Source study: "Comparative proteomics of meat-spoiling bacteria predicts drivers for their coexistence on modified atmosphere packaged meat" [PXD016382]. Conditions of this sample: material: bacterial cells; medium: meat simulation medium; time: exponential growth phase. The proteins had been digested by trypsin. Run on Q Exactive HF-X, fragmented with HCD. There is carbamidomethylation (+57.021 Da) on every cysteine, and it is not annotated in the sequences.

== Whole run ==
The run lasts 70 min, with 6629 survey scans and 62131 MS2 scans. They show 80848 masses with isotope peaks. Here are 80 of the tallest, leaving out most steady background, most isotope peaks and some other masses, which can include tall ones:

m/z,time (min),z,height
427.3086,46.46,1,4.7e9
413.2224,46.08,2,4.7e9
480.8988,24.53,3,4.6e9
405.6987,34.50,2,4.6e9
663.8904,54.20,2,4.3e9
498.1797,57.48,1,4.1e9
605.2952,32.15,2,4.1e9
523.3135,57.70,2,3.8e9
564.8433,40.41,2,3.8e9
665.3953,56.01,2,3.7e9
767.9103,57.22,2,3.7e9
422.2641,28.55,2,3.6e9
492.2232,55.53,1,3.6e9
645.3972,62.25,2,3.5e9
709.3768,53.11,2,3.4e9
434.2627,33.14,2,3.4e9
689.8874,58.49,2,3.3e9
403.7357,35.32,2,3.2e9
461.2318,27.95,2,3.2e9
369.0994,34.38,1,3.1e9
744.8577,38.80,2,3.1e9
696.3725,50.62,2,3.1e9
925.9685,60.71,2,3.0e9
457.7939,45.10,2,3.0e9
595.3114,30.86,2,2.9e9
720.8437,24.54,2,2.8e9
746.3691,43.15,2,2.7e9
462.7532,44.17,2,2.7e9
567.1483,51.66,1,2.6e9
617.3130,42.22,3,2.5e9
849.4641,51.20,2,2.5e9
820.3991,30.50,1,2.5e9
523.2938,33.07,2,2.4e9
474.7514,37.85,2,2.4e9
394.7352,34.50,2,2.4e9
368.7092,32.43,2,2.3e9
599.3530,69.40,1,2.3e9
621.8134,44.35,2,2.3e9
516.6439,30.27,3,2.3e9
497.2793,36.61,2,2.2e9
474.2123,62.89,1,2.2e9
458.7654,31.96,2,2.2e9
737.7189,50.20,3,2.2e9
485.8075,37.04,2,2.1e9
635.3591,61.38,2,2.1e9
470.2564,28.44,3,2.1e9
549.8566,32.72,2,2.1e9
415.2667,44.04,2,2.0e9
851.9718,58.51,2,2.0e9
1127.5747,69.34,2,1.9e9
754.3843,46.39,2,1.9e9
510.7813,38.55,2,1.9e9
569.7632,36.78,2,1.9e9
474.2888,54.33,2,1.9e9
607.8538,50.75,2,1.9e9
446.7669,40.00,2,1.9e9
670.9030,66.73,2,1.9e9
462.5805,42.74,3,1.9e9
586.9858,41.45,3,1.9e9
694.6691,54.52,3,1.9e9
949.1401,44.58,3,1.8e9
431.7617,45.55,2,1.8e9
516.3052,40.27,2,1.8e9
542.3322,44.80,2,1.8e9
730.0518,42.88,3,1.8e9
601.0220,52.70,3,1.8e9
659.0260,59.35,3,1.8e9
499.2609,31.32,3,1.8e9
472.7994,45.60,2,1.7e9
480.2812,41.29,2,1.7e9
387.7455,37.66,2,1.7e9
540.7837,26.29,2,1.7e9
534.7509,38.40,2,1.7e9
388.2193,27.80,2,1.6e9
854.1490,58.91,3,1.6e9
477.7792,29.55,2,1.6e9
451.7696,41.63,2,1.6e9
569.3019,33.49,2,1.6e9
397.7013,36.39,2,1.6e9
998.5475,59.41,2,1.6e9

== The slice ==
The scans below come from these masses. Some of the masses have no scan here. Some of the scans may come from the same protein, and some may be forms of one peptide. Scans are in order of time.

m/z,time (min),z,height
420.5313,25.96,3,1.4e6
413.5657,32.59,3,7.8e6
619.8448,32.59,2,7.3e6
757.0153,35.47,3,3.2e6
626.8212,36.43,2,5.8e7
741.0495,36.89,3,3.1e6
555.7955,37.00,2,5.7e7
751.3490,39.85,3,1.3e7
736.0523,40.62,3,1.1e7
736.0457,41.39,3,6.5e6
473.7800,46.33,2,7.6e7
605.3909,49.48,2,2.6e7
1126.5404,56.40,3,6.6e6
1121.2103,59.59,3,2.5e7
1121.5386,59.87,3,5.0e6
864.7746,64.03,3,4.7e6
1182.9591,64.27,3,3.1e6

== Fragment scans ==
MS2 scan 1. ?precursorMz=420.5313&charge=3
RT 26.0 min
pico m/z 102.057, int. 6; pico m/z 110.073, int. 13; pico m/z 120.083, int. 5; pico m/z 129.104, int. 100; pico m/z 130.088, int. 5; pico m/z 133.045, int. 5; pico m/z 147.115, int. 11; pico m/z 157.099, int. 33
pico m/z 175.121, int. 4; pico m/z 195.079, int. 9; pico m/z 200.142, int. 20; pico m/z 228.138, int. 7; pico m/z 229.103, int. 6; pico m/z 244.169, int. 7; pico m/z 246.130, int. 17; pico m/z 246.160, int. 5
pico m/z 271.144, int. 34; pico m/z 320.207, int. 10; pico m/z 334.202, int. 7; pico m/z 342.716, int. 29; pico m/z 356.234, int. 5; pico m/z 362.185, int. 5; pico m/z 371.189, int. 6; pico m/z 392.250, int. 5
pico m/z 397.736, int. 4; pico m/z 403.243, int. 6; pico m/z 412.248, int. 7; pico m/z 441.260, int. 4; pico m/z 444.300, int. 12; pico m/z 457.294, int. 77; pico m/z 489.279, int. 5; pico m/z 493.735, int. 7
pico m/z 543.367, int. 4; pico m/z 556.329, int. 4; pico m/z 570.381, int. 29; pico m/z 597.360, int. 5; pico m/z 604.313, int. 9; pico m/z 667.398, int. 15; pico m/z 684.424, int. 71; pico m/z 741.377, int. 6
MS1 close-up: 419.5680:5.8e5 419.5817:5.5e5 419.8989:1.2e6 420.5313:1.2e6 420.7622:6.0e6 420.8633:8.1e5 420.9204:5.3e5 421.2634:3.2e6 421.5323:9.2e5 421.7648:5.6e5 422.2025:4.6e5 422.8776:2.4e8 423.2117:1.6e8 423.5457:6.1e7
Rank 1: CINMHTQEAR [85%]
From: Carboxymuconolactone decarboxylase family protein (RAK27_09100, A0AAW9JTF1)
Labelled peaks: 102.06 (E immonium), 110.07 (H immonium), 133.05 (a1), 175.12 (y1), 246.13 (a2), 246.16 (y2), 362.19 (y6-H2O²⁺), 371.19 (y6²⁺), 493.74 (y8²⁺), 604.31 (y5), 741.38 (y6)

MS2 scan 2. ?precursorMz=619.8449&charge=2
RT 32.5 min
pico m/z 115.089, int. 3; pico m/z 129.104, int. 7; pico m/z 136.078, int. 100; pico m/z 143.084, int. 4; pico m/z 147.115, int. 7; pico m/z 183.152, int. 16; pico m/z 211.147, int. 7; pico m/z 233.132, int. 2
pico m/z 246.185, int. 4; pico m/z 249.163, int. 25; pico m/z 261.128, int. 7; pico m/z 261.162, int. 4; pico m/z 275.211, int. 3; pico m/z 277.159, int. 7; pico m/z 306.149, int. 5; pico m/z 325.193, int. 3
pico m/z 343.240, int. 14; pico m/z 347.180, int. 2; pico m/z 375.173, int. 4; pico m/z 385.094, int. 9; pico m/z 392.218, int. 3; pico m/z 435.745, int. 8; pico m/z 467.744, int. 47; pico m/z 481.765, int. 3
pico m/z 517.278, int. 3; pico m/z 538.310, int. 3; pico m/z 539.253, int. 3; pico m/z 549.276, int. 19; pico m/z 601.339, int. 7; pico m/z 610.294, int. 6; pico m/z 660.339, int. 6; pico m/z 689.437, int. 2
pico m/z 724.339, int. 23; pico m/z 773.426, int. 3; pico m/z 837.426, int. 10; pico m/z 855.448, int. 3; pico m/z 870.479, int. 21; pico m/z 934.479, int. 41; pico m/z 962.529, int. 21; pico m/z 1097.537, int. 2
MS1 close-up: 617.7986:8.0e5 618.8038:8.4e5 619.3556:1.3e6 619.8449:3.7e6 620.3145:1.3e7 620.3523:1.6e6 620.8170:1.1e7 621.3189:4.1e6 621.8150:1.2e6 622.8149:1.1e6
Rank 1: YLGSETALEKK [90%]
From: Carboxymuconolactone decarboxylase family protein (RAK27_09100, A0AAW9JTF1)
Labelled peaks: 129.10 (y1-H2O), 136.08 (Y immonium), 147.12 (y1), 249.16 (a2), 275.21 (y2), 277.16 (b2), 481.77 (y9²⁺), 538.31 (y10²⁺), 962.53 (y9)
Probable co-eluting peptide: AAYPINAM[+15.9949]GTSK (2+), giving 143.08 (b2), 306.15 (b3), 392.22 (y4), 539.25 (y5), 610.29 (y6), 724.34 (y7), 837.43 (y8), 934.48 (y9), 1097.54 (y10)

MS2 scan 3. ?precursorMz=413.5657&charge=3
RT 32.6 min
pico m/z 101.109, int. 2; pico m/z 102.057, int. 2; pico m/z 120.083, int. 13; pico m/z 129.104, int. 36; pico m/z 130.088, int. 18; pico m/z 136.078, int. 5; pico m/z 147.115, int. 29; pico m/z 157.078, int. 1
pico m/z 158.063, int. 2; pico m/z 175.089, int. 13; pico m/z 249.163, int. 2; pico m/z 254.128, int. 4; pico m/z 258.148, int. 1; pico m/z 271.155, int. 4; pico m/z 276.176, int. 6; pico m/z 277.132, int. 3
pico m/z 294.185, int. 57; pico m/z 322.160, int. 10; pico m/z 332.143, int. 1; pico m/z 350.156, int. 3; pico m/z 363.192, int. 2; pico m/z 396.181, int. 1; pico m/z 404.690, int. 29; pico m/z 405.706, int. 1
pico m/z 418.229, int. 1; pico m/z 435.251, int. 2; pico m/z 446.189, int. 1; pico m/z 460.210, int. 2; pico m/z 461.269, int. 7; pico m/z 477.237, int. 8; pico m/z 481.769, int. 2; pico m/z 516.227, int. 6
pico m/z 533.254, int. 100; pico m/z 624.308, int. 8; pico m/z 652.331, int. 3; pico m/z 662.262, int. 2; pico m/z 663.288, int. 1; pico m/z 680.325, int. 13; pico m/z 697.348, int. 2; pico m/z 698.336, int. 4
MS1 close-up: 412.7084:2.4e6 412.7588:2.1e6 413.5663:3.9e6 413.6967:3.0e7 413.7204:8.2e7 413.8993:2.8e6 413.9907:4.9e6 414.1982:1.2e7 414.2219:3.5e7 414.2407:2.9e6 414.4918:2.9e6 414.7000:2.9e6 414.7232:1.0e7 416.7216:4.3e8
Rank 1: YLGSETALEKK [60%]
From: Carboxymuconolactone decarboxylase family protein (RAK27_09100, A0AAW9JTF1), if the peptide is right
Labelled peaks: 130.09 (y1-NH3), 136.08 (Y immonium), 147.12 (y1), 249.16 (a2), 481.77 (y9²⁺)

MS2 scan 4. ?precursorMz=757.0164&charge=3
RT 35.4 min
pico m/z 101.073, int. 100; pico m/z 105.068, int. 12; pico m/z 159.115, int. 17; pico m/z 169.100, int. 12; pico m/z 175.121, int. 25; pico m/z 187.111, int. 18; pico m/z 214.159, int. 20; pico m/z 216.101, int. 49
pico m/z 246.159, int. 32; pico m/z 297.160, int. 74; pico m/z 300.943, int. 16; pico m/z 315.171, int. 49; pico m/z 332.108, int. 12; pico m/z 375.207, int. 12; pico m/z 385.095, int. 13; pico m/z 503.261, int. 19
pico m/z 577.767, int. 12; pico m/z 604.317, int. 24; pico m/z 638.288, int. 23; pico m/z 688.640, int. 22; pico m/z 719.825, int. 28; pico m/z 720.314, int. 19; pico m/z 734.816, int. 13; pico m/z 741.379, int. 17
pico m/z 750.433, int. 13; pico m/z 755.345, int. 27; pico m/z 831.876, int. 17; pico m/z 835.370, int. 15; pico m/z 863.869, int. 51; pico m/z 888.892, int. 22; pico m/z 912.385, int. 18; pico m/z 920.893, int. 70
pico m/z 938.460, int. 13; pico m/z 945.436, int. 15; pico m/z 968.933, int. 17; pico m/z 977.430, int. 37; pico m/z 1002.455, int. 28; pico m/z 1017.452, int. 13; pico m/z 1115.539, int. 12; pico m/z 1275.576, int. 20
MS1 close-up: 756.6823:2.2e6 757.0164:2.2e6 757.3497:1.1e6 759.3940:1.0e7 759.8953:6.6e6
Rank 1: VSQINGCAYCINM[+15.9949]HTQEAR picked at isotope +1 [99%]
From: Carboxymuconolactone decarboxylase family protein (RAK27_09100, A0AAW9JTF1)
Labelled peaks: 101.07 (Q immonium), 159.12 (a2), 169.10 (b2-H2O), 175.12 (y1), 187.11 (b2), 216.10 (int(SQ)), 246.16 (y2), 297.16 (b3-H2O), 315.17 (b3), 332.11 (int(NGC)), 375.21 (y3), 503.26 (y4), 604.32 (y5), 638.29 (y10²⁺), 719.83 (y11²⁺), 741.38 (y6), 755.35 (y12²⁺), 835.37 (y13²⁺), 863.87 (y14²⁺), 888.89 (y15-CH4SO²⁺), 912.39 (y15-NH3²⁺), 920.89 (y15²⁺), 938.46 (y8-CH4SO), 945.44 (y16-CH4SO²⁺), 968.93 (y16-NH3²⁺), 977.43 (y16²⁺), 1002.46 (y8), 1115.54 (y9), 1275.58 (y10)

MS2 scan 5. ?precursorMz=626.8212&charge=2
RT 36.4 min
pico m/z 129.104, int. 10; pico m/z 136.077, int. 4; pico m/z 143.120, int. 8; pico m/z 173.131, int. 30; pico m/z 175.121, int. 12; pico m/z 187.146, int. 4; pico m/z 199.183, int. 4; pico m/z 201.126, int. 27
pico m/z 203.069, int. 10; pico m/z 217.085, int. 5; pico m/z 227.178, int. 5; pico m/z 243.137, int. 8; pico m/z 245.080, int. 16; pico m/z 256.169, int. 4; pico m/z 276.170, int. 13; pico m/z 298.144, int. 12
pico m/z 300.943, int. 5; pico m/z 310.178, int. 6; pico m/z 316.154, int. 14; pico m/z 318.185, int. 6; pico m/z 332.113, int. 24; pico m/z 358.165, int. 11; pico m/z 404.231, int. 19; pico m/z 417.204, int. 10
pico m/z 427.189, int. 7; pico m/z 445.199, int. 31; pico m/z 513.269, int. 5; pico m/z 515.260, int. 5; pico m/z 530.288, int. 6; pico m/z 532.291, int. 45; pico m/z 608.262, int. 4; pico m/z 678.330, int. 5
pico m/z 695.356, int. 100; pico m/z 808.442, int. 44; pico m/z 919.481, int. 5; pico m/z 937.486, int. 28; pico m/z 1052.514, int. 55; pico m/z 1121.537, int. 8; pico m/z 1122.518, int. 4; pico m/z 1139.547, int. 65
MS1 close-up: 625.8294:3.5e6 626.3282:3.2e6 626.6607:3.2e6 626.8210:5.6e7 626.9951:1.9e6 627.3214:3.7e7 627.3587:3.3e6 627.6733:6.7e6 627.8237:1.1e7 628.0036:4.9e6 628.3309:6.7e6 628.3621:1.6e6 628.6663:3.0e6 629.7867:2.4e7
Rank 1: ISDELYQQTR [99%]
From: Carboxymuconolactone decarboxylase family protein (RAK27_09100, A0AAW9JTF1)
Labelled peaks: 136.08 (Y immonium), 173.13 (a2), 175.12 (y1), 201.13 (b2), 203.07 (int(SD)), 217.09 (int(DE-CO)), 243.14 (int(EL)), 245.08 (int(DE)), 276.17 (y2), 298.14 (b3-H2O), 316.15 (b3), 332.11 (int(SDE)), 358.17 (int(DEL)), 404.23 (y3), 417.20 (a4), 427.19 (b4-H2O), 445.20 (b4), 515.26 (y4-NH3), 532.29 (y4), 678.33 (y5-NH3), 695.36 (y5), 808.44 (y6), 919.48 (y7-H2O), 937.49 (y7), 1052.51 (y8), 1121.54 (y9-H2O), 1122.52 (y9-NH3), 1139.55 (y9)

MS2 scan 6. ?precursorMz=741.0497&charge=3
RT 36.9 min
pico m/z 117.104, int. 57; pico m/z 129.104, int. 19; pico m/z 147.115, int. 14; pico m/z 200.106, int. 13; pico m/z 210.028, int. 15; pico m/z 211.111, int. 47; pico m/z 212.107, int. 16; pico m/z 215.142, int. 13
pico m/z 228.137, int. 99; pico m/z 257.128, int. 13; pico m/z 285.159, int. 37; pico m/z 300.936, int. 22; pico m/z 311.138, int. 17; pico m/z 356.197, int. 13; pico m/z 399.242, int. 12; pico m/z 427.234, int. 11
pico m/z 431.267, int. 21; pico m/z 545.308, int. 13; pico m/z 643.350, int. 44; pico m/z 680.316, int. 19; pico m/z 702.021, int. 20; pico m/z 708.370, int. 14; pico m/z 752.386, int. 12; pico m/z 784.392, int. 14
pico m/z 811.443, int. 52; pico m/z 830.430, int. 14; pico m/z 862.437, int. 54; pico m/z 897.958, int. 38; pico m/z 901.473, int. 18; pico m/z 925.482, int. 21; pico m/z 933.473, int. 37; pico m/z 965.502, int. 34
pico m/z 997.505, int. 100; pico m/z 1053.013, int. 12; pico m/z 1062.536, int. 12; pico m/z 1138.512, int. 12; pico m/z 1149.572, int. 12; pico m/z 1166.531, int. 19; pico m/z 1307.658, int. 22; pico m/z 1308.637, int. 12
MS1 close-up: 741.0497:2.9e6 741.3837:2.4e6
Rank 1: VQGAAAGVM[+15.9949]ISASHNPAPDNGIK [99%]
From: Phosphoglucosamine mutase (glmM, A0AAW9JVI3)
Labelled peaks: 129.10 (y1-H2O), 147.12 (y1), 200.11 (int(GAA)), 211.11 (b2-NH3), 212.11 (int(NP)), 228.14 (b2), 257.13 (int(QGA)), 285.16 (b3), 356.20 (b4), 399.24 (a5), 427.23 (b5), 431.27 (y4), 643.35 (y6), 752.39 (y15-CH4SO²⁺), 784.39 (y15²⁺), 811.44 (y8), 862.44 (y17²⁺), 897.96 (y18²⁺), 901.47 (y19-CH4SO²⁺), 925.48 (y9), 933.47 (y19²⁺), 965.50 (y21-CH4SO²⁺), 997.51 (y21²⁺), 1053.01 (y22-NH3²⁺), 1062.54 (y10), 1149.57 (y11), 1307.66 (y13)

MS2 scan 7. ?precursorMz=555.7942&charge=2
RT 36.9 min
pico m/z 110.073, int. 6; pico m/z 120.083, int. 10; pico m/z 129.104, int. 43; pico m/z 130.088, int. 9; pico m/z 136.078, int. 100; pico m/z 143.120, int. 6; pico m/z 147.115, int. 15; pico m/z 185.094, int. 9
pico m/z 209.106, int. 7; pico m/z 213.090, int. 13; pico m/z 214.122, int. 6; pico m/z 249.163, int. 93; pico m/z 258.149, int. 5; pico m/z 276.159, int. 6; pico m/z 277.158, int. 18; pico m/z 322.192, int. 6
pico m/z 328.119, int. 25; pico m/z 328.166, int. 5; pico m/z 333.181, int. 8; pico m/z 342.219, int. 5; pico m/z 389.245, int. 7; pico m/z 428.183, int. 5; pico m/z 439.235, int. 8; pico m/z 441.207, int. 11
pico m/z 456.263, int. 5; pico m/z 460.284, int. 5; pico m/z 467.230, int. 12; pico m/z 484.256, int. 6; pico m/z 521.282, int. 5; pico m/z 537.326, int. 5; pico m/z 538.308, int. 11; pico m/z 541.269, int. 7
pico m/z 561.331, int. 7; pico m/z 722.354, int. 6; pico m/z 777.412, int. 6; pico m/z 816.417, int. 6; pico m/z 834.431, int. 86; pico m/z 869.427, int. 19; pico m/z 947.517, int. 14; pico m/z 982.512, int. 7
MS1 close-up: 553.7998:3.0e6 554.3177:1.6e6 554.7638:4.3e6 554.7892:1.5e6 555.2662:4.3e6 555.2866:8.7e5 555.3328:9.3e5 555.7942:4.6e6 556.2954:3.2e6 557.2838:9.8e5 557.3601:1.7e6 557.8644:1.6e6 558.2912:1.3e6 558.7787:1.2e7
Relative to scan 2, the neutral mass is about 128.10 Da lighter. Recurring here: that scan's b2 and y1. Moved by the same mass: that scan's y9 to 834.43 (y8 here).
Rank 1: YLGSETALEK [99%]
From: Carboxymuconolactone decarboxylase family protein (RAK27_09100, A0AAW9JTF1)
Labelled peaks: 129.10 (y1-H2O), 130.09 (y1-NH3), 136.08 (Y immonium), 147.12 (y1), 249.16 (a2), 258.15 (y2-H2O), 276.16 (y2), 277.16 (b2), 389.25 (y3), 460.28 (y4), 561.33 (y5), 777.41 (y7), 816.42 (y8-H2O), 834.43 (y8), 947.52 (y9)

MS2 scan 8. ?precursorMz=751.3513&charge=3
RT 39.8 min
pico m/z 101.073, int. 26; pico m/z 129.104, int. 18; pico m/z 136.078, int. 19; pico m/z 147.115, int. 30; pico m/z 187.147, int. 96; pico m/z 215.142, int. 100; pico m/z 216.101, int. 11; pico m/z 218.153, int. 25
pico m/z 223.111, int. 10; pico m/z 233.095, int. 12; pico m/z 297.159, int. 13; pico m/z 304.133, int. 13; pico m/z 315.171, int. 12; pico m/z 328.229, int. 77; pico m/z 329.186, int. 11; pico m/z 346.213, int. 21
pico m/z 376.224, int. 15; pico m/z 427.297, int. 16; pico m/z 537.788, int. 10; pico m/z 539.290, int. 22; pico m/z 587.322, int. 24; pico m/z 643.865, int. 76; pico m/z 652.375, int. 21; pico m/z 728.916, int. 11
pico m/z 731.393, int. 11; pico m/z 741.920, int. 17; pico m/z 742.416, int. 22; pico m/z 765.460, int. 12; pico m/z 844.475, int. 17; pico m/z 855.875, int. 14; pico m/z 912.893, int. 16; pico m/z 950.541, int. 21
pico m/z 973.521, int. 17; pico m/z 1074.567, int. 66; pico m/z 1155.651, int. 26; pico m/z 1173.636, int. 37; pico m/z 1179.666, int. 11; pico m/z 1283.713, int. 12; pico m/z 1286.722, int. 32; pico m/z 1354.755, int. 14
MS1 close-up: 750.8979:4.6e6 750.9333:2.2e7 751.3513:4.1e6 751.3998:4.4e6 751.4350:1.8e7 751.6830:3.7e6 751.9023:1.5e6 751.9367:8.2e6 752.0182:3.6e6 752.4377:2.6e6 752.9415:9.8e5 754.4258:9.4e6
Rank 1: VSQINGCAYCINMHTQEAR [60%]
From: Carboxymuconolactone decarboxylase family protein (RAK27_09100, A0AAW9JTF1), if the peptide is right
Labelled peaks: 136.08 (Y immonium), 297.16 (b3-H2O), 315.17 (b3), 855.88 (y14²⁺), 912.89 (y15²⁺)

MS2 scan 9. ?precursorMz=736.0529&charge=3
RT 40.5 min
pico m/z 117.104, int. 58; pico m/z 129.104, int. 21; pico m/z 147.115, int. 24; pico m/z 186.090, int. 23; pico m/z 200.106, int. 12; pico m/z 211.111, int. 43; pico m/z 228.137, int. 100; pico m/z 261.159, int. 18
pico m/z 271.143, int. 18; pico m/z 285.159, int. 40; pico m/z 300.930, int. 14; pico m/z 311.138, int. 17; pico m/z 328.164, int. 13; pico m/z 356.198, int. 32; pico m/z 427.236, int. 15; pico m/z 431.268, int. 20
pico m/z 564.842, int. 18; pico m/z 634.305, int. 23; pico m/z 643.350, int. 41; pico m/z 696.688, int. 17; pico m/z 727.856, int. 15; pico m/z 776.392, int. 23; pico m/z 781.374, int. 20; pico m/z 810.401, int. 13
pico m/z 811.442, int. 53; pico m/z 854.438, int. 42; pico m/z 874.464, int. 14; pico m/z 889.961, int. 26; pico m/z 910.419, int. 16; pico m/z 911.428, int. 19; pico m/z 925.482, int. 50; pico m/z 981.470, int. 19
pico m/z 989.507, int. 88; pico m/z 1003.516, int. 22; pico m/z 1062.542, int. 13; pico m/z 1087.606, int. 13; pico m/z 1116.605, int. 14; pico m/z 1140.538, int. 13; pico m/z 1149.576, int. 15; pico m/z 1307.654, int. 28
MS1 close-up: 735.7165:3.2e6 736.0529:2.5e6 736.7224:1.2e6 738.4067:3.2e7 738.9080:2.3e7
Rank 1: VQGAAAGVMISASHNPAPDNGIK picked at isotope +1 [99%]
From: Phosphoglucosamine mutase (glmM, A0AAW9JVI3)
Labelled peaks: 129.10 (y1-H2O), 147.12 (y1), 186.09 (int(QG)), 200.11 (int(GAA)), 211.11 (b2-NH3), 228.14 (b2), 271.14 (int(GAAA)), 285.16 (b3), 328.16 (int(QGAA)), 356.20 (b4), 427.24 (b5), 431.27 (y4), 643.35 (y6), 776.39 (y15²⁺), 811.44 (y8), 854.44 (y17²⁺), 889.96 (y18²⁺), 925.48 (y9), 989.51 (y21²⁺), 1062.54 (y10), 1149.58 (y11), 1307.65 (y13)

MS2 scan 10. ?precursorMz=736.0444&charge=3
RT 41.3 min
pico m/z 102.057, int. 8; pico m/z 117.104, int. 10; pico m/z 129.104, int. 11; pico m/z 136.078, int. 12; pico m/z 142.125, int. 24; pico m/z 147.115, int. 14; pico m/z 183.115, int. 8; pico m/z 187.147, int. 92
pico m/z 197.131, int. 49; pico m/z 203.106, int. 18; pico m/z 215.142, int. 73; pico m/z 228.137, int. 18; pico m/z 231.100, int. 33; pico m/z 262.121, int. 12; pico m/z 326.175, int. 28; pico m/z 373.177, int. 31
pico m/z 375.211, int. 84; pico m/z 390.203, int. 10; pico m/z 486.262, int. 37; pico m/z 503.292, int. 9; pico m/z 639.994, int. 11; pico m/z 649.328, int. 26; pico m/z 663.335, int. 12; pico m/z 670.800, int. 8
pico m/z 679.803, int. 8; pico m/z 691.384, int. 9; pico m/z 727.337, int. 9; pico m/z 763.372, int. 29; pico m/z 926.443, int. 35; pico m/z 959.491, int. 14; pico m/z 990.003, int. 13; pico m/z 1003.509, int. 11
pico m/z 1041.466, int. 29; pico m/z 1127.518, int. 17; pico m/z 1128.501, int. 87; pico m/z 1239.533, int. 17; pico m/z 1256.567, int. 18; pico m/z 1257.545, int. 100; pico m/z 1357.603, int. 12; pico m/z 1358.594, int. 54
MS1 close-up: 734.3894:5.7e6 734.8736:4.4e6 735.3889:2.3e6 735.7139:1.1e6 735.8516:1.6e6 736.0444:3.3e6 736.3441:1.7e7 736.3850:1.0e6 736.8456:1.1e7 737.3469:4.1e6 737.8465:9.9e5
Rank 1: unassigned

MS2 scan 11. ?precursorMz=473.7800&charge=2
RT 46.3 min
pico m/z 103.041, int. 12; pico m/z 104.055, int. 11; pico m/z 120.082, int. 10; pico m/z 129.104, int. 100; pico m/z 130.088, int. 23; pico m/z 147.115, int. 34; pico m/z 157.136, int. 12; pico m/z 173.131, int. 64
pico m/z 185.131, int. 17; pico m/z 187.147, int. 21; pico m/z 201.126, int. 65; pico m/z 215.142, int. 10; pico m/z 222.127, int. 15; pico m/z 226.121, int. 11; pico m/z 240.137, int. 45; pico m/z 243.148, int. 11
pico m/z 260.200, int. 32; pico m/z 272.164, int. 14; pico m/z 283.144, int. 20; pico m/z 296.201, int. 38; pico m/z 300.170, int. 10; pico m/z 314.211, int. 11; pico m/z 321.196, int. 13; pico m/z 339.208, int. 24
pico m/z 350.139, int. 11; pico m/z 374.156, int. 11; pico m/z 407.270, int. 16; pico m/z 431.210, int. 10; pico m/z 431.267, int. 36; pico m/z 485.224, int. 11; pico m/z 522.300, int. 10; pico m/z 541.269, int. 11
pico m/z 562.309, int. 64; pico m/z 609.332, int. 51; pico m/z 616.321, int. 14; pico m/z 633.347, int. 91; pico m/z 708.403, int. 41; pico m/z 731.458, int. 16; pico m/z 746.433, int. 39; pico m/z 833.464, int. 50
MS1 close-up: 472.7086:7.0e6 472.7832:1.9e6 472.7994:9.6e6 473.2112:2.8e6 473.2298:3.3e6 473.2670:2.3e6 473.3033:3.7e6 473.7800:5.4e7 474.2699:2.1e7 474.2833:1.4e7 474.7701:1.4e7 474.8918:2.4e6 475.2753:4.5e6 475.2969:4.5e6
Rank 1: LSIAMGNKI [99%]
From: Carboxymuconolactone decarboxylase family protein (RAK27_09100, A0AAW9JTF1)
Labelled peaks: 104.06 (M immonium), 157.14 (int(IA-CO)), 173.13 (a2), 185.13 (int(IA)), 201.13 (b2), 243.15 (int(NK)), 260.20 (y2), 272.16 (int(SIA)), 296.20 (b3-H2O), 300.17 (int(GNK)), 314.21 (b3), 374.16 (int(AMGN)), 431.21 (int(MGNK)), 431.27 (y4), 562.31 (y5), 616.32 (y6-NH3), 633.35 (y6), 746.43 (y7), 833.46 (y8)

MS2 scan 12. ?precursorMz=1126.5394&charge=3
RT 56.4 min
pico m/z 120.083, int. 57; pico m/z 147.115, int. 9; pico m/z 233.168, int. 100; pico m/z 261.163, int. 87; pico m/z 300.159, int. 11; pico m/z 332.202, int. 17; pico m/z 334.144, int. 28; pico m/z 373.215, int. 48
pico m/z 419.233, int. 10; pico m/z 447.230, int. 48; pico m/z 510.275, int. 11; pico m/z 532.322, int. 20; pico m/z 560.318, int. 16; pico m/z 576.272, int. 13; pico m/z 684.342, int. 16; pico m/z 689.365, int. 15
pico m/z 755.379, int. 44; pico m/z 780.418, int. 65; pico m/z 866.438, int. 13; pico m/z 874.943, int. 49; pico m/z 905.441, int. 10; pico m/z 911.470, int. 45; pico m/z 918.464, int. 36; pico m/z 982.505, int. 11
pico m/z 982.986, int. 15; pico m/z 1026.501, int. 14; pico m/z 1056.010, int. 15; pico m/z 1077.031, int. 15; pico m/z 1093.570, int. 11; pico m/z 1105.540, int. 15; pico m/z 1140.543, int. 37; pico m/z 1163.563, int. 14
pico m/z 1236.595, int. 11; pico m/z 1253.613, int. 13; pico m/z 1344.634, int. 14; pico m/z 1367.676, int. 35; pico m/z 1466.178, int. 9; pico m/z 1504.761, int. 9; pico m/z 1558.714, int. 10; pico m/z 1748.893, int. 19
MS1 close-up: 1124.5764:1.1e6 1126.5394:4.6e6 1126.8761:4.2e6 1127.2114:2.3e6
Rank 1: LFADLETDFDVM[+15.9949]GASPNGININDGVGSTHPEK picked at isotope +1 [99%]
From: Phosphoglucosamine mutase (glmM, A0AAW9JVI3)
Labelled peaks: 120.08 (F immonium), 147.12 (y1), 233.17 (a2), 261.16 (b2), 300.16 (int(ADL)), 332.20 (b3), 334.14 (int(FAD)), 373.22 (y3), 419.23 (a4), 447.23 (b4), 510.28 (y4), 532.32 (a5), 560.32 (b5), 684.34 (y13²⁺), 689.37 (b6), 755.38 (y7), 866.44 (y17-NH3²⁺), 874.94 (y17²⁺), 905.44 (b8), 911.47 (y9), 918.46 (y18²⁺), 1026.50 (y10), 1056.01 (y21²⁺), 1105.54 (y22²⁺), 1140.54 (y11), 1236.60 (y24²⁺), 1344.63 (y26²⁺), 1367.68 (y13), 1748.89 (y17)

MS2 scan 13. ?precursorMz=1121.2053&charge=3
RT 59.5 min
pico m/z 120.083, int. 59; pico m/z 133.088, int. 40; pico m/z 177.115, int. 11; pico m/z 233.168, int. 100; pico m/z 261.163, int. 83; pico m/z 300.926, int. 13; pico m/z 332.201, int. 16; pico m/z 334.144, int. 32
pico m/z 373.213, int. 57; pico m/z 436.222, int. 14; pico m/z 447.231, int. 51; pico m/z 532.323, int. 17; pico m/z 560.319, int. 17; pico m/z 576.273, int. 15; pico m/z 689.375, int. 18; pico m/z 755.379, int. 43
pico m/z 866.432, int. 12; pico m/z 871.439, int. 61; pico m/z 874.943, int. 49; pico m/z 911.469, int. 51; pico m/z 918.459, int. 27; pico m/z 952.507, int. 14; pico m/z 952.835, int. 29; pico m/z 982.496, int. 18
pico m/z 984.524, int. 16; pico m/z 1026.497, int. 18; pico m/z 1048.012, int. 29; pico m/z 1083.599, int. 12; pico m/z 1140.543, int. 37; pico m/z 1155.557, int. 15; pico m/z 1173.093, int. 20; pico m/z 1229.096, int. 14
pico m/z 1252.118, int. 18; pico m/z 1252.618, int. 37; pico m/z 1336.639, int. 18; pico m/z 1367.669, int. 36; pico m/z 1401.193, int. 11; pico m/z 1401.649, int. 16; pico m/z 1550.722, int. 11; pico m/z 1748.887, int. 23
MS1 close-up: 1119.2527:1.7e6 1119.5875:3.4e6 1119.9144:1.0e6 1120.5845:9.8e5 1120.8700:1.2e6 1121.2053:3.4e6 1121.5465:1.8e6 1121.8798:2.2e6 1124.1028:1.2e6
Rank 1: LFADLETDFDVMGASPNGININDGVGSTHPEK picked at isotope +1 [90%]
From: Phosphoglucosamine mutase (glmM, A0AAW9JVI3)
Labelled peaks: 120.08 (F immonium), 233.17 (a2), 261.16 (b2), 332.20 (b3), 334.14 (int(FAD)), 373.21 (y3), 447.23 (b4), 532.32 (a5), 560.32 (b5), 755.38 (y7), 866.43 (y17-NH3²⁺), 874.94 (y17²⁺), 911.47 (y9), 918.46 (y18²⁺), 982.50 (y20²⁺), 1026.50 (y10), 1048.01 (y21²⁺), 1140.54 (y11), 1336.64 (y26²⁺), 1367.67 (y13), 1550.72 (y30²⁺), 1748.89 (y17)

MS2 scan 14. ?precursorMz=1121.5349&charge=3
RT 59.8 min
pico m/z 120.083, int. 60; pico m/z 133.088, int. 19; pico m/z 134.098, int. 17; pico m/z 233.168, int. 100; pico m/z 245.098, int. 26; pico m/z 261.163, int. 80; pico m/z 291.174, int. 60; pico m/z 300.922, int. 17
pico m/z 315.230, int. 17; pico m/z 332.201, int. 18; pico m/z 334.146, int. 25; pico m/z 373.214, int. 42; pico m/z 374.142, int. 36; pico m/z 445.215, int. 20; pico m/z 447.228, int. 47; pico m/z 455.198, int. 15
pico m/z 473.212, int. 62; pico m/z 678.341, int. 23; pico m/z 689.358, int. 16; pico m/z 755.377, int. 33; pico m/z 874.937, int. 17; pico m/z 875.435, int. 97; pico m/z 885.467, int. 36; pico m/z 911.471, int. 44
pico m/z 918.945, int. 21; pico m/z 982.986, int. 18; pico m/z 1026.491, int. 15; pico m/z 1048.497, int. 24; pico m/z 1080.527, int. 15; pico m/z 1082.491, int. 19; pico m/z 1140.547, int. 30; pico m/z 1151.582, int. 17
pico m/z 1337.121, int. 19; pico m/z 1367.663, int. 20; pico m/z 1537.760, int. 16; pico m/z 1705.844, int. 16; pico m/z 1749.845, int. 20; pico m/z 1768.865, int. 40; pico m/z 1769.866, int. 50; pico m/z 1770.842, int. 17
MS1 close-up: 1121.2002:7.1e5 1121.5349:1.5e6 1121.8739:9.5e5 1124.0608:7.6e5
Rank 1: LFADLETDFDVMGASPN[+0.9840]GININDGVGSTHPEK picked at isotope +1 [90%]
From: Phosphoglucosamine mutase (glmM, A0AAW9JVI3)
Labelled peaks: 120.08 (F immonium), 233.17 (a2), 261.16 (b2), 332.20 (b3), 334.15 (int(FAD)), 373.21 (y3), 447.23 (b4), 689.36 (b6), 755.38 (y7), 875.44 (y17²⁺), 911.47 (y9), 918.95 (y18²⁺), 982.99 (y20²⁺), 1026.49 (y10), 1048.50 (y21²⁺), 1140.55 (y11), 1337.12 (y26²⁺), 1367.66 (y13), 1537.76 (y15), 1749.85 (y17)

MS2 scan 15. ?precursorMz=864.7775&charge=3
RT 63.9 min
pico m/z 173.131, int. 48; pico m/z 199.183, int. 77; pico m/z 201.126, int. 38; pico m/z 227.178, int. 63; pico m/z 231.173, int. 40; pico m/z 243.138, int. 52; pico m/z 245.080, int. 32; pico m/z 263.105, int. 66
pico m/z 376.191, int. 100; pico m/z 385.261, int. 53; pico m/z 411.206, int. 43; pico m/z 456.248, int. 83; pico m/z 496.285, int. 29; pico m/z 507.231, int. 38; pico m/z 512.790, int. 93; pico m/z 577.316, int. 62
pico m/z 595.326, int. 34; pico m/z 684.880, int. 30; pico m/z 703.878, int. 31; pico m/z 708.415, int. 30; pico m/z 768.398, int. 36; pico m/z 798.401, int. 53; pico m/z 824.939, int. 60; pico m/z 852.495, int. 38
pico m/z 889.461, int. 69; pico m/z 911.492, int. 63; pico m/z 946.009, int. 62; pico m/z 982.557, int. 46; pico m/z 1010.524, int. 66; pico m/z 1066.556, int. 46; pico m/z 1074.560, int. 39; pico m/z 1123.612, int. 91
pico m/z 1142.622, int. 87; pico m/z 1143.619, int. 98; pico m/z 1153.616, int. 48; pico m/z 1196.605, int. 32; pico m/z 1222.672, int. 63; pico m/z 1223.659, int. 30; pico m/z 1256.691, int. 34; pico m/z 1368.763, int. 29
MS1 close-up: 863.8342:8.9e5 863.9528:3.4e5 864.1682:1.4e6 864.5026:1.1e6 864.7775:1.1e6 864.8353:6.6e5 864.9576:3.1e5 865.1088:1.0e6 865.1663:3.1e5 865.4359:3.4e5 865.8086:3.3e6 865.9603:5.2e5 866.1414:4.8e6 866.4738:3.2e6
Rank 1: LSDEQELEIEALLDHEIDDLPR [90%]
From: Phosphoglucosamine mutase (glmM, A0AAW9JVI3)
Labelled peaks: 173.13 (a2), 201.13 (b2), 385.26 (y3), 703.88 (y12²⁺), 768.40 (y13²⁺), 824.94 (y14²⁺), 889.46 (y15²⁺), 946.01 (y16²⁺), 1010.52 (y17²⁺), 1074.56 (y18²⁺), 1196.61 (y20²⁺)

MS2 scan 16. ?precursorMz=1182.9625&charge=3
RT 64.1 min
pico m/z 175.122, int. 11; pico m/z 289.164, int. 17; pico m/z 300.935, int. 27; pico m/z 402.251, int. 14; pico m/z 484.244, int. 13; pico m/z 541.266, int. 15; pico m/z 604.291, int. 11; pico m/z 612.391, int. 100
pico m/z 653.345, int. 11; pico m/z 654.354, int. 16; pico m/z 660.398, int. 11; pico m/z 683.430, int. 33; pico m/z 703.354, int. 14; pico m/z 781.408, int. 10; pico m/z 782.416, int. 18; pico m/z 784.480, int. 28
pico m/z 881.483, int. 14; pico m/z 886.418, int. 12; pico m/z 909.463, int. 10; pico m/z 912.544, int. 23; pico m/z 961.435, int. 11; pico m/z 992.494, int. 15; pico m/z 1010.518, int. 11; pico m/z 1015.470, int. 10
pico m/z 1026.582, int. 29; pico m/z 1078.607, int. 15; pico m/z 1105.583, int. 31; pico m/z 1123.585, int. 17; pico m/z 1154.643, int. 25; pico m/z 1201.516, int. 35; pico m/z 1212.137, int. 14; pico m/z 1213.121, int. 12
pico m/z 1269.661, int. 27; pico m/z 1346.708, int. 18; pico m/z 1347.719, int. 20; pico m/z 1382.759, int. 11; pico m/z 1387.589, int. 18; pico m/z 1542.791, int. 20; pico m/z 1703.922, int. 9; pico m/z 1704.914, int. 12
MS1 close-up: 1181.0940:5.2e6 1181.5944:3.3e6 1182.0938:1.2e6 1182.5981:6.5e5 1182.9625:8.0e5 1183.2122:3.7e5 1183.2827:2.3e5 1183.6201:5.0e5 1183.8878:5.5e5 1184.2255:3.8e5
Rank 1: YTQFLQQTIPSDLAGIQVCLDGANGATAPLLNR picked at isotope +1 [90%]
From: Phosphoglucosamine mutase (glmM, A0AAW9JVI3)
Labelled peaks: 175.12 (y1), 289.16 (y2), 402.25 (y3), 484.24 (int(PSDLA)), 541.27 (int(PSDLAG)), 612.39 (y5), 653.35 (b5), 654.35 (b5 M+1), 683.43 (y6), 781.41 (b6), 782.42 (b6 M+1), 784.48 (y7), 909.46 (b7), 912.54 (y9), 992.49 (b8-H2O), 1010.52 (b8), 1026.58 (y10), 1105.58 (b9-H2O), 1123.59 (b9), 1154.64 (y12), 1212.14 (y24²⁺), 1269.66 (y13), 1382.76 (y14), 1542.79 (y15)

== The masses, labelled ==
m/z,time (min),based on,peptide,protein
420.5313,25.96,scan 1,CINMHTQEAR,Carboxymuconolactone decarboxylase family protein (A0AAW9JTF1)
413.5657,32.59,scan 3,YLGSETALEKK (uncertain),"Carboxymuconolactone decarboxylase family protein (A0AAW9JTF1), if the peptide is right"
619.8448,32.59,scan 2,YLGSETALEKK,Carboxymuconolactone decarboxylase family protein (A0AAW9JTF1)
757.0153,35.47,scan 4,VSQINGCAYCINM[+15.9949]HTQEAR picked at isotope +1,Carboxymuconolactone decarboxylase family protein (A0AAW9JTF1)
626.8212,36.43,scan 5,ISDELYQQTR,Carboxymuconolactone decarboxylase family protein (A0AAW9JTF1)
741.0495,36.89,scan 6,VQGAAAGVM[+15.9949]ISASHNPAPDNGIK,glmM
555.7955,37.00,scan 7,YLGSETALEK,Carboxymuconolactone decarboxylase family protein (A0AAW9JTF1)
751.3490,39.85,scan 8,VSQINGCAYCINMHTQEAR (uncertain),"Carboxymuconolactone decarboxylase family protein (A0AAW9JTF1), if the peptide is right"
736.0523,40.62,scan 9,VQGAAAGVMISASHNPAPDNGIK picked at isotope +1,glmM
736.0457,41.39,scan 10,unknown,-
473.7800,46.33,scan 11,LSIAMGNKI,Carboxymuconolactone decarboxylase family protein (A0AAW9JTF1)
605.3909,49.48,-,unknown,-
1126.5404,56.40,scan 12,LFADLETDFDVM[+15.9949]GASPNGININDGVGSTHPEK picked at isotope +1,glmM
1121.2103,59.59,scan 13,LFADLETDFDVMGASPNGININDGVGSTHPEK picked at isotope +1,glmM
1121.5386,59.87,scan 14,LFADLETDFDVMGASPN[+0.9840]GININDGVGSTHPEK picked at isotope +1,glmM
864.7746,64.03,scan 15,LSDEQELEIEALLDHEIDDLPR,glmM
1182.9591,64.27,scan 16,YTQFLQQTIPSDLAGIQVCLDGANGATAPLLNR picked at isotope +1,glmM

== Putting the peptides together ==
- Scans 1, 2, 4, 5, 7 and 11: 6 peptides of Carboxymuconolactone decarboxylase family protein (RAK27_09100, A0AAW9JTF1). These scans cover residues 24-34, 43-61, 104-113 and 137-145 of its 145 residues. Scans 3 and 8 may belong here too.
- Scans 6, 9, 12, 13, 14, 15 and 16: 4 peptides of Phosphoglucosamine mutase (glmM, A0AAW9JVI3). These scans cover residues 91-113, 122-143 and 162-226 of its 452 residues.